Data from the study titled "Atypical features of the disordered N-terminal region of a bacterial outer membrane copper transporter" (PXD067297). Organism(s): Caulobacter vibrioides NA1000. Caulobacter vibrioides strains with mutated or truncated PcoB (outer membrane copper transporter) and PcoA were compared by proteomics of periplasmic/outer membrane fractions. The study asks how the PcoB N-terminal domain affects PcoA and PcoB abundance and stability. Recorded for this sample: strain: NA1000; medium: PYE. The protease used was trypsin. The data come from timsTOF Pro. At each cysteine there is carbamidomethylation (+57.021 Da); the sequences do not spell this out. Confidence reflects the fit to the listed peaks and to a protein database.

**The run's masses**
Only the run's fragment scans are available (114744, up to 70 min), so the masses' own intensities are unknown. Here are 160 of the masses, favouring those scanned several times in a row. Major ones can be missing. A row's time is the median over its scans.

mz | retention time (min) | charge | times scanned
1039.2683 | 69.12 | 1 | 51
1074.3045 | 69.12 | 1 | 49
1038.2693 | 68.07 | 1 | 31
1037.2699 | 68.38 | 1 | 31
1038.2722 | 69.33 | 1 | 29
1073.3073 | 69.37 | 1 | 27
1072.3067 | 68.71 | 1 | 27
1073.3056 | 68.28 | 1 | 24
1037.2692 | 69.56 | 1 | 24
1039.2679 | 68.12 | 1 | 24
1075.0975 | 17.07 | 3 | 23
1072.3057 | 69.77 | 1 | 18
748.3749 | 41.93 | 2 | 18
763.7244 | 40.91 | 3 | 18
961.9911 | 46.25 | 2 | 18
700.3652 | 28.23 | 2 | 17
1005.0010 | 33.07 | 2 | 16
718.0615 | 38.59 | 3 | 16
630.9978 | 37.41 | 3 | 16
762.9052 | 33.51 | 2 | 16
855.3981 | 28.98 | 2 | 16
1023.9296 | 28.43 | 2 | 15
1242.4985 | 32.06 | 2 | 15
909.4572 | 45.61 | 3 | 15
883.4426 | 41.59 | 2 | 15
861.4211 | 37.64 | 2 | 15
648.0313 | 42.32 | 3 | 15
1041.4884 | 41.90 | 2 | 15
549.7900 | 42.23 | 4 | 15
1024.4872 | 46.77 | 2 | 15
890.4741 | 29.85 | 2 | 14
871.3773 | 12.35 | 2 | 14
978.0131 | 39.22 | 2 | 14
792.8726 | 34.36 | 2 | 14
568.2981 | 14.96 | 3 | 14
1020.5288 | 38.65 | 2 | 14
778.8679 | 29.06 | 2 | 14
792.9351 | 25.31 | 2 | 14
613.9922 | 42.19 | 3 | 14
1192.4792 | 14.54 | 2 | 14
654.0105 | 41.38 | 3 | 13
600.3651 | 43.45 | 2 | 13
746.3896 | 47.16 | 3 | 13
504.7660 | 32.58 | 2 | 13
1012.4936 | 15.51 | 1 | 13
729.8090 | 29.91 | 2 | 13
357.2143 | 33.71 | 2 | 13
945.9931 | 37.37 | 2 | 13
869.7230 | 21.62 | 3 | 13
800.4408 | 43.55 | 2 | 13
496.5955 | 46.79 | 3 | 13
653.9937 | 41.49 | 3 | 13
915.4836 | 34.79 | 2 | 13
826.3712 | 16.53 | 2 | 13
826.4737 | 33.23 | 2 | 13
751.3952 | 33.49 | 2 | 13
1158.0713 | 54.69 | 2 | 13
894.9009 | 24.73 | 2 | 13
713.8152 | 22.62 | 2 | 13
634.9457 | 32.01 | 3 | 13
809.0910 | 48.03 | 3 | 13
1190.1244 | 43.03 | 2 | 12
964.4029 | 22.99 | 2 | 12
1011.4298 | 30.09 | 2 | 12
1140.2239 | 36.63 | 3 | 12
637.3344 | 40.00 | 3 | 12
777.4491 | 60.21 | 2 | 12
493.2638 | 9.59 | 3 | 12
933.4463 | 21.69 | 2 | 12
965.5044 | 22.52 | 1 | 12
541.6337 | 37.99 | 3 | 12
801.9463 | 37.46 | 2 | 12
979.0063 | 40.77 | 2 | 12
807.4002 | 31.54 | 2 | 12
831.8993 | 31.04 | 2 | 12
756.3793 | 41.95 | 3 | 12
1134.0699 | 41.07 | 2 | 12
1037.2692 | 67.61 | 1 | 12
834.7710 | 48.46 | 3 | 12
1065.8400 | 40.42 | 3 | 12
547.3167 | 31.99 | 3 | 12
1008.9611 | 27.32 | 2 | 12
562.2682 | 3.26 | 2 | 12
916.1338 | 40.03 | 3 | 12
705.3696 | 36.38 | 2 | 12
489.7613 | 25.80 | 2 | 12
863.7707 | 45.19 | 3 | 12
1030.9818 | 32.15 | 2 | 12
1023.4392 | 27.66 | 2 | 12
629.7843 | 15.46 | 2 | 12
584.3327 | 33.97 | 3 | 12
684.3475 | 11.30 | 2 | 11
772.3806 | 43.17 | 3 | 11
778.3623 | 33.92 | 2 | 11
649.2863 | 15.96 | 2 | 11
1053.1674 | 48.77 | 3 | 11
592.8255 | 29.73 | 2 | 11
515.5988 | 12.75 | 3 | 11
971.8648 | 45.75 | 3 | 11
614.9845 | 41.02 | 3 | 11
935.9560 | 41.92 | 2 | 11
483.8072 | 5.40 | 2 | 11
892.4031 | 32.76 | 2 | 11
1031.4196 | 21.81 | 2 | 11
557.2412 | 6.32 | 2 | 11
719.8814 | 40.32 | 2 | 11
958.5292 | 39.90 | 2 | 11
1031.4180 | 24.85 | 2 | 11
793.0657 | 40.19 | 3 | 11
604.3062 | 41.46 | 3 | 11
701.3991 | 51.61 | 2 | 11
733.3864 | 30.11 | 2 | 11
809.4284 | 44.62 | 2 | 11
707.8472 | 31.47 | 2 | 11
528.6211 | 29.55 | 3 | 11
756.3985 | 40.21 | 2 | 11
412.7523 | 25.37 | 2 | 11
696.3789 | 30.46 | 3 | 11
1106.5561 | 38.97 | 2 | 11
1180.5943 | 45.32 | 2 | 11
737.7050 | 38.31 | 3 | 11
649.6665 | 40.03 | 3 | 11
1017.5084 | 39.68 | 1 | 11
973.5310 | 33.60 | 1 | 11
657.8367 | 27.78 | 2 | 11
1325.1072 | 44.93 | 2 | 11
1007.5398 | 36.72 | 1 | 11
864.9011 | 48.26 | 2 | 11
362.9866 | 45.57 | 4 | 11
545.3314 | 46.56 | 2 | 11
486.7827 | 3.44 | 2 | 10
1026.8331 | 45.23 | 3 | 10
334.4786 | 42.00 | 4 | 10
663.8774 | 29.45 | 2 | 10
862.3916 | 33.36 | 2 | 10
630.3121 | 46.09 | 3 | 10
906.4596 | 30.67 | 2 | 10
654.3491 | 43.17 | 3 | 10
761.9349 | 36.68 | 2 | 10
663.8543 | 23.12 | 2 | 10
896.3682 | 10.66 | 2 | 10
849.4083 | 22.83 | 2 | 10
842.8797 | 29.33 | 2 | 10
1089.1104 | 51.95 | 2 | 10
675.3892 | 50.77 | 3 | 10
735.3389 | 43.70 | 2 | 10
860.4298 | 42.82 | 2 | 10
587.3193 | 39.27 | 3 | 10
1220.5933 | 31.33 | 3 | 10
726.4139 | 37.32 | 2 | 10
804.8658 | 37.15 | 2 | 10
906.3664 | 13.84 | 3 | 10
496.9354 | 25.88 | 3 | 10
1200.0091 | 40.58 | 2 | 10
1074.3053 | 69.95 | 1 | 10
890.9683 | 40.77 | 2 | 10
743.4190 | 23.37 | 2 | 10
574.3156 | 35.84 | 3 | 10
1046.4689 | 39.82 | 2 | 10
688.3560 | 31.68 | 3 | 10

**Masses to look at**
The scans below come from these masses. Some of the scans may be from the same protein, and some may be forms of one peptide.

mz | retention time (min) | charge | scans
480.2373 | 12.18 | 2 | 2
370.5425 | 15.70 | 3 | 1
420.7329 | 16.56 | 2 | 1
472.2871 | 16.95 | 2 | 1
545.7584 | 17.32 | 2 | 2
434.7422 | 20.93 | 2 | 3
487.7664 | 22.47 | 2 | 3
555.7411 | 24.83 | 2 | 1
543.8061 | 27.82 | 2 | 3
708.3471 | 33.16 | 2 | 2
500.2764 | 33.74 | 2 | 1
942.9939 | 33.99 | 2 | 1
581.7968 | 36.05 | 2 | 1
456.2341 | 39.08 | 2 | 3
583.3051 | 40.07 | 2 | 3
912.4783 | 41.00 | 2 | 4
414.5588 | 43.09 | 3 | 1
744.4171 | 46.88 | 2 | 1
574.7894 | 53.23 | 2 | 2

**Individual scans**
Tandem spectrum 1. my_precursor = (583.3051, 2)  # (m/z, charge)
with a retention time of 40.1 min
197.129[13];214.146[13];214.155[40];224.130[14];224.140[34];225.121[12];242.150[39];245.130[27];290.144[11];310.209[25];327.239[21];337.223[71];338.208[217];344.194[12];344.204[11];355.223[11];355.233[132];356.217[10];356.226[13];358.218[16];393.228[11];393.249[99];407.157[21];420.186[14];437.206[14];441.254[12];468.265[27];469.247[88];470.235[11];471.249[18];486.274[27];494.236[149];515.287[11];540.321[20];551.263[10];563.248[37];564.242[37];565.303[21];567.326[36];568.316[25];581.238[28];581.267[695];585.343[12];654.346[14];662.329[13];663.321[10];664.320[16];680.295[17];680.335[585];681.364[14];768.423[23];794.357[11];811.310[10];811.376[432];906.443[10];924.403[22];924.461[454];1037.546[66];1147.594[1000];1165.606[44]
Suggested sequence: QLLMVSGFDR (99%)
Source protein: Aspartate--tRNA(Asp/Asn) ligase (aspS, Q9A734)
Identified fragments: a2 (214.155), b2-H2O (224.140), b2-NH3 (225.121), b2 (242.150), LM internal (245.130), y2 (290.144), a3 (327.239), b3-H2O (337.223), b3-NH3 (338.208), b3 (355.233), LLM internal (358.218), SGFD internal (407.157), y3-NH3 (420.186), b4-H2O (468.265), b4-NH3 (469.247), b4 (486.274), y4 (494.236), y5-NH3 (564.242), b5-NH3 (568.316), y5 (581.267), b5 (585.343), y6-H2O (662.329), y6 (680.335), y7-NH3 (794.357), y7 (811.376), y8-H2O (906.443), y8 (924.461), y9 (1037.546), precursor (1165.606)

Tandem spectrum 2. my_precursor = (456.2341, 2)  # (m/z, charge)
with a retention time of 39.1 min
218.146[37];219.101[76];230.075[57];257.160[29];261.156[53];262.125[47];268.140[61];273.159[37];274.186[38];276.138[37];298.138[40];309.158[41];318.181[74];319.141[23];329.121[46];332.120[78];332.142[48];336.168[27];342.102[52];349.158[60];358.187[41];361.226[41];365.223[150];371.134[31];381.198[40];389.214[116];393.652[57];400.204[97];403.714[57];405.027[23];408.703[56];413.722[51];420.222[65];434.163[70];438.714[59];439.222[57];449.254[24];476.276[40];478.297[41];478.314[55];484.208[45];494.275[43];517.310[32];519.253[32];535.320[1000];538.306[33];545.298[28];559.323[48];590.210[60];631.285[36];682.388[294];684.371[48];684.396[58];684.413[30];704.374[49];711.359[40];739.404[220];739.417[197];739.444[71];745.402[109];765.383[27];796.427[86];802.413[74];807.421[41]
Suggested sequence: DGGFGLFAK (99%)
Source protein: Aspartate--tRNA(Asp/Asn) ligase (aspS, Q9A734)
Identified fragments: y2 (218.146), b3 (230.075), FGL internal (318.181), GLFA internal (389.214), b5 (434.163), y4 (478.297), y5 (535.320), y6 (682.388), y7 (739.417), y8 (796.427)

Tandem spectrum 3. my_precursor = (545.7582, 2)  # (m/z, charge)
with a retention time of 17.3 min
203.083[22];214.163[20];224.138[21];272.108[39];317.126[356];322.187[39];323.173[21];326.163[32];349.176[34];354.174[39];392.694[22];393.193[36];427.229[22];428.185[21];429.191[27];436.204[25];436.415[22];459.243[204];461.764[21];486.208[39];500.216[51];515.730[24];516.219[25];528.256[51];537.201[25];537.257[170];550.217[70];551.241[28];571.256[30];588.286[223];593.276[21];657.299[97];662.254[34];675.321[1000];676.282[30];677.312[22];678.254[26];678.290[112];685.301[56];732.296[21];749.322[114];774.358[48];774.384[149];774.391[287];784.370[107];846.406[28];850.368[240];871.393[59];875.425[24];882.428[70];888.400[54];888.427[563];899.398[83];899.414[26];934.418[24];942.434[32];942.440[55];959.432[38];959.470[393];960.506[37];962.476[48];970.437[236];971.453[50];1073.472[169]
Suggested sequence: MANVSEHFR (99%)
Source protein: Aspartate--tRNA(Asp/Asn) ligase (aspS, Q9A734)
Identified fragments: b2 (203.083), b3 (317.126), y2 (322.187), y7-NH3++ (436.204), y3 (459.243), b5-NH3 (486.208), y4-NH3 (571.256), y4 (588.286), y5-H2O (657.299), y5 (675.321), y6 (774.391), y7-NH3 (871.393), y7 (888.427), y8-NH3 (942.440), y8 (959.470)

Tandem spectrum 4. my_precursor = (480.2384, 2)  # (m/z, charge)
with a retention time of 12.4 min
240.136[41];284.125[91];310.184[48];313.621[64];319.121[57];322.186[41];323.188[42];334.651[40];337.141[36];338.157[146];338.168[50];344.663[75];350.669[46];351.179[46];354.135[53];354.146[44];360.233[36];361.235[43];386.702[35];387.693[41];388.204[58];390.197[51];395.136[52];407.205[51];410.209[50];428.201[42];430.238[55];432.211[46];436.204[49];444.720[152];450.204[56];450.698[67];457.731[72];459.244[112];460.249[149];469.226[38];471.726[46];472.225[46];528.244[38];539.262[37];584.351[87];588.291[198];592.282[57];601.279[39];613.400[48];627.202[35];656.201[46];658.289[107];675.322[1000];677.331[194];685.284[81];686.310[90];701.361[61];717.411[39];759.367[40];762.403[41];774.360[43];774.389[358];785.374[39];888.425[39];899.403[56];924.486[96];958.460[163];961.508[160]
Against scan 3, this peptide measures about 131.04 Da lighter. The peaks in common include scan 3's y2, y3, y4, y5, y6 and y7.
Suggested sequence: ANVSEHFR (99%)
Source protein: Aspartate--tRNA(Asp/Asn) ligase (aspS, Q9A734)
Identified fragments: y2 (322.186), y5++ (338.168), y6++ (387.693), y7-NH3++ (436.204), y7++ (444.720), y3 (459.244), precursor-NH3++ (471.726), precursor-NH3++ isotope (472.225), y4 (588.291), y5-NH3 (658.289), y5 (675.322), y6 (774.389), y7 (888.425)

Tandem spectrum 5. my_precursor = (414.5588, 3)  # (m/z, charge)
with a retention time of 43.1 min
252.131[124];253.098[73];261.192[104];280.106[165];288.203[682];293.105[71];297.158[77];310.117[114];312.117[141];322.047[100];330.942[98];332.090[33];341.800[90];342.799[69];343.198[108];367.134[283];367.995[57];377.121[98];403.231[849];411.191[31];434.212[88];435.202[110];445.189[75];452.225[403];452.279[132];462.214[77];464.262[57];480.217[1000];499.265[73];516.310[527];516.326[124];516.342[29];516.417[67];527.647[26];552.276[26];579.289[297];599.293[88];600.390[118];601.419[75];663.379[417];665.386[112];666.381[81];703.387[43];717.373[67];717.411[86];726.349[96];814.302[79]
Suggested sequence: DHGGLVFIDLR (99%)
Source protein: Aspartate--tRNA(Asp/Asn) ligase (aspS, Q9A734)
Identified fragments: b2 (253.098), y2 (288.203), b3 (310.117), b4 (367.134), y3 (403.231), a5 (452.225), b5-H2O (462.214), b5 (480.217), y4 (516.310), b6 (579.289), y5 (663.379), b7 (726.349)

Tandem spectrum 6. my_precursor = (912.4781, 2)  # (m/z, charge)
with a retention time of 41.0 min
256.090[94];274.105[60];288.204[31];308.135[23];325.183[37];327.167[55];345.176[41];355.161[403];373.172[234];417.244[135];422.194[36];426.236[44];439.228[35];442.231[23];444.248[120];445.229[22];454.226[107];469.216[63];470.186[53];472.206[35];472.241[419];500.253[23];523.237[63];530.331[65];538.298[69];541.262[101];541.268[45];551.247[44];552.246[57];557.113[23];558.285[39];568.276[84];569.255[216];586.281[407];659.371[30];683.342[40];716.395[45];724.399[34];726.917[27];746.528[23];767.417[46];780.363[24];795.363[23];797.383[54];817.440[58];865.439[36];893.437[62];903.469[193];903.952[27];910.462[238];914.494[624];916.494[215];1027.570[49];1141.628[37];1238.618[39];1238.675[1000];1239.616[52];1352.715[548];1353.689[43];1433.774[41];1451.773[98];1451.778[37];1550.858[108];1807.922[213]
Suggested sequence: DASVVNPNLPTGEIEIR (99%)
Source protein: Aspartate--tRNA(Asp/Asn) ligase (aspS, Q9A734)
Identified fragments: b3-H2O (256.090), b3 (274.105), y2 (288.204), a4 (345.176), b4-H2O (355.161), b4 (373.172), y3 (417.244), NLPT internal (426.236), NPNL internal (439.228), a5 (444.248), b5-H2O (454.226), b5 (472.241), y4 (530.331), a6 (558.285), b6-H2O (568.276), b6-NH3 (569.255), b6 (586.281), y5 (659.371), b7 (683.342), y6 (716.395), y14-NH3++ (767.417), b8-NH3 (780.363), b8 (797.383), y7 (817.440), b9-NH3 (893.437), precursor-H2O++ (903.469), precursor-NH3++ (903.952), b9 (910.462), y8 (914.494), y9 (1027.570), y10 (1141.628), y11 (1238.675), y12 (1352.715), y13-H2O (1433.774), y13 (1451.778), y14 (1550.858)

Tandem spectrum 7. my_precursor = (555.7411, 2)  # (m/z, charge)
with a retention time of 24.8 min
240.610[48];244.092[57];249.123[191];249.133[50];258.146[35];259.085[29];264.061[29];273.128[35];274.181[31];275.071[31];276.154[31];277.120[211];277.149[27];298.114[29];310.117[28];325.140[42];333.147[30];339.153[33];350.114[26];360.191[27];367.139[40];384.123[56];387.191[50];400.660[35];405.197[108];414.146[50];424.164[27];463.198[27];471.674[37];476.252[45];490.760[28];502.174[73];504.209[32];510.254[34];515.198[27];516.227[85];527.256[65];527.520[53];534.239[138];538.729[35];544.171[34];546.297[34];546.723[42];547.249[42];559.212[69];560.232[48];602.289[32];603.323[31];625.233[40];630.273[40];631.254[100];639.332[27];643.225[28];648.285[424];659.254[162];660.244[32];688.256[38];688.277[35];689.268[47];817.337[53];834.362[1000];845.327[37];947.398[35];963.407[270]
Suggested sequence: FEWNEEEK (99%)
Source protein: Aspartate--tRNA(Asp/Asn) ligase (aspS, Q9A734)
Identified fragments: NE internal (244.092), a2 (249.123), y2-H2O (258.146), y2 (276.154), b2 (277.120), y3-H2O (387.191), y3 (405.197), b3 (463.198), y4-H2O (516.227), y4 (534.239), EWNE internal (559.212), y5-H2O (630.273), y5-NH3 (631.254), y5 (648.285), b5-H2O (688.277), y6-NH3 (817.337), y6 (834.362), y7 (963.407)

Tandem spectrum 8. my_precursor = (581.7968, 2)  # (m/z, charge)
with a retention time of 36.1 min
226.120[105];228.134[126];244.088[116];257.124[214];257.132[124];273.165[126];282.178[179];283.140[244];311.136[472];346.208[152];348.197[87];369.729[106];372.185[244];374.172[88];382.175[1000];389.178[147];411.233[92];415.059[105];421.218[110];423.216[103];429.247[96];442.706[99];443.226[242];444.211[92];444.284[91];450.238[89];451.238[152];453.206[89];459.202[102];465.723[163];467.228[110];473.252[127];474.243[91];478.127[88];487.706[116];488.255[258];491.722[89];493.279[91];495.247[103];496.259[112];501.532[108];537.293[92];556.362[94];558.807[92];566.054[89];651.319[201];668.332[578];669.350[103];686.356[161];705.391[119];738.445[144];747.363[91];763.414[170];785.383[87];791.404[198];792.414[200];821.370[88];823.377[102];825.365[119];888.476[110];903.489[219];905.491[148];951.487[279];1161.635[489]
Suggested sequence: FYALPQAPQQ (99%)
Source protein: Aspartate--tRNA(Asp/Asn) ligase (aspS, Q9A734)
Identified fragments: y2-H2O (257.124), ALP internal (282.178), a2 (283.140), b2 (311.136), y3 (372.185), b3 (382.175), y4 (443.226), y6-NH3 (651.319), y6 (668.332), a7 (763.414), b7 (791.404), b7 isotope (792.414)

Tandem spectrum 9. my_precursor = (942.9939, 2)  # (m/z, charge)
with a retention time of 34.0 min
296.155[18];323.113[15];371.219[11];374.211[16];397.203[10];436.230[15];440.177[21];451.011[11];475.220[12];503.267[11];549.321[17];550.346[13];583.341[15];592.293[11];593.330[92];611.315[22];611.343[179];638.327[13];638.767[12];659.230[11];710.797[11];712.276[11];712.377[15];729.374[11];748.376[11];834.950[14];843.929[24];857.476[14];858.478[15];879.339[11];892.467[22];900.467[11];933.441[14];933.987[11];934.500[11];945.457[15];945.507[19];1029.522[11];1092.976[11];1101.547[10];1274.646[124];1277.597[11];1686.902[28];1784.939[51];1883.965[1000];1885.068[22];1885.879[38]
Suggested sequence: TPPTTIPSYASGPLQAQR (90%)
Source protein: Hybrid CAP effector domain/patatin phospholipase protein (CCNA_02253, A0A0H3C8L6)
Identified fragments: b3 (296.155), y3 (374.211), b4 (397.203), a6 (583.341), b6-H2O (593.330), b6 (611.343), y16-H2O++ (834.950), y16++ (843.929), y17++ (892.467), precursor-H2O++ (933.987), b10 (1029.522), y12 (1274.646), y16 (1686.902)

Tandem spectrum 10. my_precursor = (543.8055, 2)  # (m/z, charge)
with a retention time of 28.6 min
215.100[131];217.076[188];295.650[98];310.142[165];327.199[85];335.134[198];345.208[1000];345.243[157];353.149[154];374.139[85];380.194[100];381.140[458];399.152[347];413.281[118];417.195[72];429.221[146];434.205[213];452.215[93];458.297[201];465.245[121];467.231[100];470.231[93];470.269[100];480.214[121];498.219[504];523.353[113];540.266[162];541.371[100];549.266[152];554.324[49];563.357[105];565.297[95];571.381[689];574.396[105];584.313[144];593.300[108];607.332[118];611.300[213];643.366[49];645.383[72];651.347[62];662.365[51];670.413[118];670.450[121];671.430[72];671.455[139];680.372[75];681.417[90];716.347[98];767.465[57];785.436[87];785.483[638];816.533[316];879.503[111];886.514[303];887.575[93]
Suggested sequence: EATDVLITPK (99%)
Source protein: Hybrid CAP effector domain/patatin phospholipase protein (CCNA_02253, A0A0H3C8L6)
Identified fragments: y3-H2O (327.199), y3 (345.208), b4-H2O (399.152), y4 (458.297), b5-H2O (498.219), y5 (571.381), b6-H2O (611.300), y6 (670.450), y7-H2O (767.465), y7 (785.483), y8 (886.514)

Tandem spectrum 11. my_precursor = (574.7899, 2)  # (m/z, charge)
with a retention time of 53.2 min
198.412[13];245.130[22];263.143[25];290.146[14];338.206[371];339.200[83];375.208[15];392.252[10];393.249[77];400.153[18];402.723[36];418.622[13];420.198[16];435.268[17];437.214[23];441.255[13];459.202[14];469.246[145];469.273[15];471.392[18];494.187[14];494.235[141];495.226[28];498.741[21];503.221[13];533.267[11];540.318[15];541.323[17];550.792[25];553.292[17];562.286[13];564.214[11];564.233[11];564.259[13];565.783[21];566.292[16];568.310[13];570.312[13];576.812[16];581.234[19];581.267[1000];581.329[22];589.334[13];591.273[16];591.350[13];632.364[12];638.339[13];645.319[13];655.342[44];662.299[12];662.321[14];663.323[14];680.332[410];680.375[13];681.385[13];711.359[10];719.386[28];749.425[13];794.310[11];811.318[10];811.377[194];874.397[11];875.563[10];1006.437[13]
Compared with scan 1, the neutral mass is about 17.03 Da lighter. Shared peaks include that scan's y2, y4, y5, y6 and y7. Moved by the same mass: that scan's b3 to 338.206, b4 to 469.246, b5 to 568.310.
Suggested sequence: (pyro)-QLLMVSGFDR (99%)
Source protein: Aspartate--tRNA(Asp/Asn) ligase (aspS, Q9A734)
Identified fragments: LM internal (245.130), y2 (290.146), b3 (338.206), y3 (437.214), a4 (441.255), b4 (469.246), y4 (494.235), a5 (540.318), y5-NH3 (564.233), precursor-H2O++ (565.783), b5 (568.310), y5 (581.267), b6 (655.342), y6-H2O (662.321), y6 (680.332), y7 (811.377)

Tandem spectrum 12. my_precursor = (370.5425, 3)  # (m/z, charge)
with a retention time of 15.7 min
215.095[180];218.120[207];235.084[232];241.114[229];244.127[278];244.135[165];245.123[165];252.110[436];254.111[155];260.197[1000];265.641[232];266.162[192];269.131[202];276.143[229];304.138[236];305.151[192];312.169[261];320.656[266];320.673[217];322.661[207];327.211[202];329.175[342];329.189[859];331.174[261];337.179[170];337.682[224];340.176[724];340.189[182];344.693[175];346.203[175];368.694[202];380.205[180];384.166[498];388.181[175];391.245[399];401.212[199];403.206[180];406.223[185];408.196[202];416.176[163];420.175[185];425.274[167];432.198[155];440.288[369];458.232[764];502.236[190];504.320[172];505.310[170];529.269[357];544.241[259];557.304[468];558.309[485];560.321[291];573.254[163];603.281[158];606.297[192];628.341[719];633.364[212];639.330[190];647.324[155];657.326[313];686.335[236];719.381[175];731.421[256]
Suggested sequence: NHKPEIMLK (99%)
Source protein: Aspartate--tRNA(Asp/Asn) ligase (aspS, Q9A734)
Identified fragments: b2-NH3 (235.084), b2 (252.110), y2 (260.197), b3 (380.205), y3 (391.245), y4 (504.320), b5 (606.297), y5 (633.364), b6 (719.381)

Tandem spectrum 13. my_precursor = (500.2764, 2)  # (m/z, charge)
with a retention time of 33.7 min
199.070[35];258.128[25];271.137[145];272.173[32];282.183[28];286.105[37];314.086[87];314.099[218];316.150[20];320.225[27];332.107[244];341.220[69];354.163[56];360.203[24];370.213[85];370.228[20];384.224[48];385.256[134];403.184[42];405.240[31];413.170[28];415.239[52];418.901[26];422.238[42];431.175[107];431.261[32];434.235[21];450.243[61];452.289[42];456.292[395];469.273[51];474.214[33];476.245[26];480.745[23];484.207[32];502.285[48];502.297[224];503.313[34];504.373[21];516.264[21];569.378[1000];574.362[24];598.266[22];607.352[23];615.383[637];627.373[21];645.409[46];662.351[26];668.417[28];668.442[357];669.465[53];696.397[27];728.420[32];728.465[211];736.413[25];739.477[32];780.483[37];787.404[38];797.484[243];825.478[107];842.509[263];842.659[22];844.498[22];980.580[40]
Suggested sequence: DSEVLALPR (99%)
Source protein: Hybrid CAP effector domain/patatin phospholipase protein (CCNA_02253, A0A0H3C8L6)
Identified fragments: y2 (272.173), b3-H2O (314.099), SEV internal (316.150), b3 (332.107), y3 (385.256), a4 (403.184), b4-H2O (413.170), b4 (431.175), y4 (456.292), y5 (569.378), y6 (668.442), y7 (797.484)
Probably co-isolated: GVNILANAVK, charge 2, m/z 499.80; its peaks: b3 (271.137), b4 (384.224), y4 (431.261), y5 (502.297), y6 (615.383), y7 (728.465), y8 (842.509)

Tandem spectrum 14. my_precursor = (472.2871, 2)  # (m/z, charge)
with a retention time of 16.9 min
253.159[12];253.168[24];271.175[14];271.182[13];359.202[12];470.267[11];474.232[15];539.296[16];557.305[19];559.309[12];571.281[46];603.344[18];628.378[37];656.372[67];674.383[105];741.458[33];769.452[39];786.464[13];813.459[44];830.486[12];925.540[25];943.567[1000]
Suggested sequence: LRAESVIR (99%)
Source protein: Aspartate--tRNA(Asp/Asn) ligase (aspS, Q9A734)
Identified fragments: b2-NH3 (253.168), y2-NH3 (271.175), b4 (470.267), b5-H2O (539.296), b5 (557.305), y5 (603.344), a6 (628.378), b6 (656.372), y6 (674.383), a7 (741.458), b7 (769.452), y7-NH3 (813.459), y7 (830.486), precursor (943.567)

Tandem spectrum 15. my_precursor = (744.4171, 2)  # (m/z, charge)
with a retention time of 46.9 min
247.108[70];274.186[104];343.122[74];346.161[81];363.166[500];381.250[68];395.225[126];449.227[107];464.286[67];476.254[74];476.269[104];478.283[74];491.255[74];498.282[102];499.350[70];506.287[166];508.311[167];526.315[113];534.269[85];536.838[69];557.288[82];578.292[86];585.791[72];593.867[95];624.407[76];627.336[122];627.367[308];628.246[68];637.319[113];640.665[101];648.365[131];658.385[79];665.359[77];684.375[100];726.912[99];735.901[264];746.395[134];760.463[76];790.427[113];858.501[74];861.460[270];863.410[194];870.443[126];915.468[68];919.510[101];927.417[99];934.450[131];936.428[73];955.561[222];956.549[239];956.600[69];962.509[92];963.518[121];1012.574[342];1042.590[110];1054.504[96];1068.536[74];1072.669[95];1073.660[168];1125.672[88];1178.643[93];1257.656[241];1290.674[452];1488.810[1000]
Suggested sequence: SFQLGPIVGVDVTR (70%)
Source protein: Hybrid CAP effector domain/patatin phospholipase protein (CCNA_02253, A0A0H3C8L6), if the peptide is right
Identified fragments: b3 (363.166), LGPI internal (381.250), b4 (476.254), y9++ (478.283), y10-NH3++ (498.282), y12++ (627.367), precursor-NH3++ (735.901), y8 (858.501), y9 (955.561), y10 (1012.574), y11 (1125.672)

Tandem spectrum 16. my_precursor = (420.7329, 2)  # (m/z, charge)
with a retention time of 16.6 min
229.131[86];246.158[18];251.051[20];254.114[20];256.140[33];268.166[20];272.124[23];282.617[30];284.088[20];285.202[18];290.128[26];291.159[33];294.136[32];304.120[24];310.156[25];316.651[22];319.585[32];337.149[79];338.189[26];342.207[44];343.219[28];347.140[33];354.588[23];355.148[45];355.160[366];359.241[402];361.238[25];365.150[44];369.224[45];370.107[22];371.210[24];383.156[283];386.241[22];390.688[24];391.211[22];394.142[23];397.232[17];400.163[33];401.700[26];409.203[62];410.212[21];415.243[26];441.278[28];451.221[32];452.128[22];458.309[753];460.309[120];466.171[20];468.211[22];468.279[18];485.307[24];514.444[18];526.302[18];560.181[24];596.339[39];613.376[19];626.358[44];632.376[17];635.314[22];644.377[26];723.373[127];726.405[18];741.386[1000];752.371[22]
Suggested sequence: VDGE(-h2o)VIAR (50%) or VD(-h2o)GEVIAR (40%)
These differ only in where the modification sits.
Source protein: Aspartate--tRNA(Asp/Asn) ligase (aspS, Q9A734)
Identified fragments (best match): y2-NH3 (229.131), y2 (246.158), b3-H2O (254.114), b3 (272.124), DGE(-h2o) internal (284.088), a4 (355.160), y3 (359.241), b4-H2O (365.150), b4 (383.156), y4-NH3 (441.278), y4 (458.309), y6 (626.358), y7-H2O (723.373), y7 (741.386)

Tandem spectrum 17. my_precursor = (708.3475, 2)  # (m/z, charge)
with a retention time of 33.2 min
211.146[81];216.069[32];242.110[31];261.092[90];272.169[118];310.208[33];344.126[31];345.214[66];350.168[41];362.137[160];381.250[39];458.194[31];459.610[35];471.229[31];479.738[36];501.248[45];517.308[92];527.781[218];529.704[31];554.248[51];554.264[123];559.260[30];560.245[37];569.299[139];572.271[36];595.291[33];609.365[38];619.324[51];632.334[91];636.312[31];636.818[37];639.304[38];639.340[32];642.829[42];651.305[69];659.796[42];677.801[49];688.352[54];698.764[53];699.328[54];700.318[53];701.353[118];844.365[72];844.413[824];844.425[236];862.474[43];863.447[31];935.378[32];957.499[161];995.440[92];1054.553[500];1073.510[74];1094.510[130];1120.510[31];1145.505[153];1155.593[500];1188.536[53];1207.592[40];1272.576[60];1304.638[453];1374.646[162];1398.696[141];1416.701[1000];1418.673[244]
Suggested sequence: METPLPDDSALAR (99%)
Source protein: Hybrid CAP effector domain/patatin phospholipase protein (CCNA_02253, A0A0H3C8L6)
Identified fragments: PL internal (211.146), b2 (261.092), b3-H2O (344.126), b3 (362.137), y5 (517.308), y10++ (527.781), b5-H2O (554.264), y11-H2O++ (569.299), b5 (572.271), y6 (632.334), y12++ (642.829), y8 (844.413), y9 (957.499), y10 (1054.553), y11 (1155.593)

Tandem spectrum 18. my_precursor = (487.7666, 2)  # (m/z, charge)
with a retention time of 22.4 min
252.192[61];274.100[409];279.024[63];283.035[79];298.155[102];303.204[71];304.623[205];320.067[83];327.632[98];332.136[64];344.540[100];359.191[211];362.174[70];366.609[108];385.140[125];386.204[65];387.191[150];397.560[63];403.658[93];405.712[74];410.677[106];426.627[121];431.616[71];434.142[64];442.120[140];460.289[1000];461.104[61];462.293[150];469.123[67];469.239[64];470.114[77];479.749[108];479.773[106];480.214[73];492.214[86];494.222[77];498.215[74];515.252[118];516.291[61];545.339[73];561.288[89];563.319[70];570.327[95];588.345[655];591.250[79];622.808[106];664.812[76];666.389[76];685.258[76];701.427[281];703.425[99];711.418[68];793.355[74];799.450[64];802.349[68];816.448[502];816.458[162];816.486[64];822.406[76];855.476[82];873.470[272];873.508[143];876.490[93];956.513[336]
Suggested sequence: TGDLQTALR (99%)
Source protein: Hybrid CAP effector domain/patatin phospholipase protein (CCNA_02253, A0A0H3C8L6)
Identified fragments: b3 (274.100), a4 (359.191), b4 (387.191), y4 (460.289), b5-NH3 (498.215), b5 (515.252), y5-H2O (570.327), y5 (588.345), y6 (701.427), y7 (816.458), y8-H2O (855.476), y8 (873.470)

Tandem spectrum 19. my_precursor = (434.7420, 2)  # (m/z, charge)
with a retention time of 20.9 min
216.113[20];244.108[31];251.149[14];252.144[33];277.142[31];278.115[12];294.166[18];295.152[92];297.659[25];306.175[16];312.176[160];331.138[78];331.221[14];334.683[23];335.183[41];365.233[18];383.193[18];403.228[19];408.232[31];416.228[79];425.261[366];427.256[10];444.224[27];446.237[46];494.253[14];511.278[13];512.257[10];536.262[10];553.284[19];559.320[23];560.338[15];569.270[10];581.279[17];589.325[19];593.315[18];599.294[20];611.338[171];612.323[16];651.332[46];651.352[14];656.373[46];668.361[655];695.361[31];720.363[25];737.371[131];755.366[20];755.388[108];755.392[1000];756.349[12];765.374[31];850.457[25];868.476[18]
Suggested sequence: LSGWIHR (99%)
Source protein: Aspartate--tRNA(Asp/Asn) ligase (aspS, Q9A734)
Identified fragments: GW-CO internal (216.113), GW internal (244.108), IH internal (251.149), y2-H2O (294.166), y2-NH3 (295.152), y4-NH3++ (297.659), y4++ (306.175), y2 (312.176), SGW internal (331.138), y5++ (334.683), y3-NH3 (408.232), a4 (416.228), y3 (425.261), b4 (444.224), GWIH internal (494.253), y4 (611.338), y5-NH3 (651.332), y5 (668.361), y6-H2O (737.371), y6 (755.392), precursor (868.476)

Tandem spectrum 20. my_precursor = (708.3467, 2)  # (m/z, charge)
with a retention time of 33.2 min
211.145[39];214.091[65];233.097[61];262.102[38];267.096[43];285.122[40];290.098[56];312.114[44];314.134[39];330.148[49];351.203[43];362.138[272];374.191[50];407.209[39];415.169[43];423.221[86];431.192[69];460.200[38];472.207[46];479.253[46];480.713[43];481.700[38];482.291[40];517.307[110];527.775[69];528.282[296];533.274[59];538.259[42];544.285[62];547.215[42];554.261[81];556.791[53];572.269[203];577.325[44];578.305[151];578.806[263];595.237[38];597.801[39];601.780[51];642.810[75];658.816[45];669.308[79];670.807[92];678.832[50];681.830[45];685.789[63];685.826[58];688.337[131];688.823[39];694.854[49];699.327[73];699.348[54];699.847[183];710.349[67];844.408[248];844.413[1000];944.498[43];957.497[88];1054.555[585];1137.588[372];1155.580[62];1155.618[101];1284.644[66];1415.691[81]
Same precursor as scan 17 and at about the same time. Shared peaks include that scan's b3, b5, y5, y8, y9, y10, y10++ and y11.
Suggested sequence: METPLPDDSALAR (99%)
Source protein: Hybrid CAP effector domain/patatin phospholipase protein (CCNA_02253, A0A0H3C8L6)
Identified fragments: PL internal (211.145), a2 (233.097), b3 (362.138), y7++ (374.191), PLPD internal (423.221), y9++ (479.253), y5 (517.307), y10++ (527.775), b5-H2O (554.261), b5 (572.269), y11++ (578.305), precursor-H2O++ (699.348), y8 (844.413), y9 (957.497), y10 (1054.555), y11-H2O (1137.588), y11 (1155.618), y12 (1284.644)

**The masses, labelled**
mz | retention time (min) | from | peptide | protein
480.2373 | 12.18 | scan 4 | ANVSEHFR | aspS
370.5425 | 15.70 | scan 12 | NHKPEIMLK | aspS
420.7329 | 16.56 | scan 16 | VDGE(-h2o)VIAR (site uncertain) | aspS
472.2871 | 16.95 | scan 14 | LRAESVIR | aspS
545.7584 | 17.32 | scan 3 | MANVSEHFR | aspS
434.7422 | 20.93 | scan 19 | LSGWIHR | aspS
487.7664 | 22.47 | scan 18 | TGDLQTALR | Hybrid CAP effector domain/patatin phospholipase protein (A0A0H3C8L6)
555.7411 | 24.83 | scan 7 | FEWNEEEK | aspS
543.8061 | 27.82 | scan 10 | EATDVLITPK | Hybrid CAP effector domain/patatin phospholipase protein (A0A0H3C8L6)
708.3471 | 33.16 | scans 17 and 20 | METPLPDDSALAR | Hybrid CAP effector domain/patatin phospholipase protein (A0A0H3C8L6)
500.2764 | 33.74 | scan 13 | DSEVLALPR | Hybrid CAP effector domain/patatin phospholipase protein (A0A0H3C8L6)
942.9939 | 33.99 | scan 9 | TPPTTIPSYASGPLQAQR | Hybrid CAP effector domain/patatin phospholipase protein (A0A0H3C8L6)
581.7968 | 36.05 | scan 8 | FYALPQAPQQ | aspS
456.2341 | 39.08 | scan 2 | DGGFGLFAK | aspS
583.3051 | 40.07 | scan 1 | QLLMVSGFDR | aspS
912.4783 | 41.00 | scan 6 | DASVVNPNLPTGEIEIR | aspS
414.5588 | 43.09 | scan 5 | DHGGLVFIDLR | aspS
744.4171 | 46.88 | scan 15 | SFQLGPIVGVDVTR (uncertain) | Hybrid CAP effector domain/patatin phospholipase protein (A0A0H3C8L6), if the peptide is right
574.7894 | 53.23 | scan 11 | (pyro)-QLLMVSGFDR | aspS

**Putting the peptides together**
- Scans 1, 2, 3, 4, 5, 6, 7, 8, 11, 12, 14, 16 and 19: 12 peptides of Aspartate--tRNA(Asp/Asn) ligase (aspS, Q9A734). These scans cover residues 23-29, 32-42, 65-97, 191-200, 203-212, 316-333, 455-462 and 510-518 of its 609 residues.
- Scans 9, 10, 13, 17, 18 and 20: 5 peptides of Hybrid CAP effector domain/patatin phospholipase protein (CCNA_02253, A0A0H3C8L6). These scans cover residues 1-13, 96-104, 229-246, 419-427 and 526-535 of its 591 residues. Scan 15 may belong here too.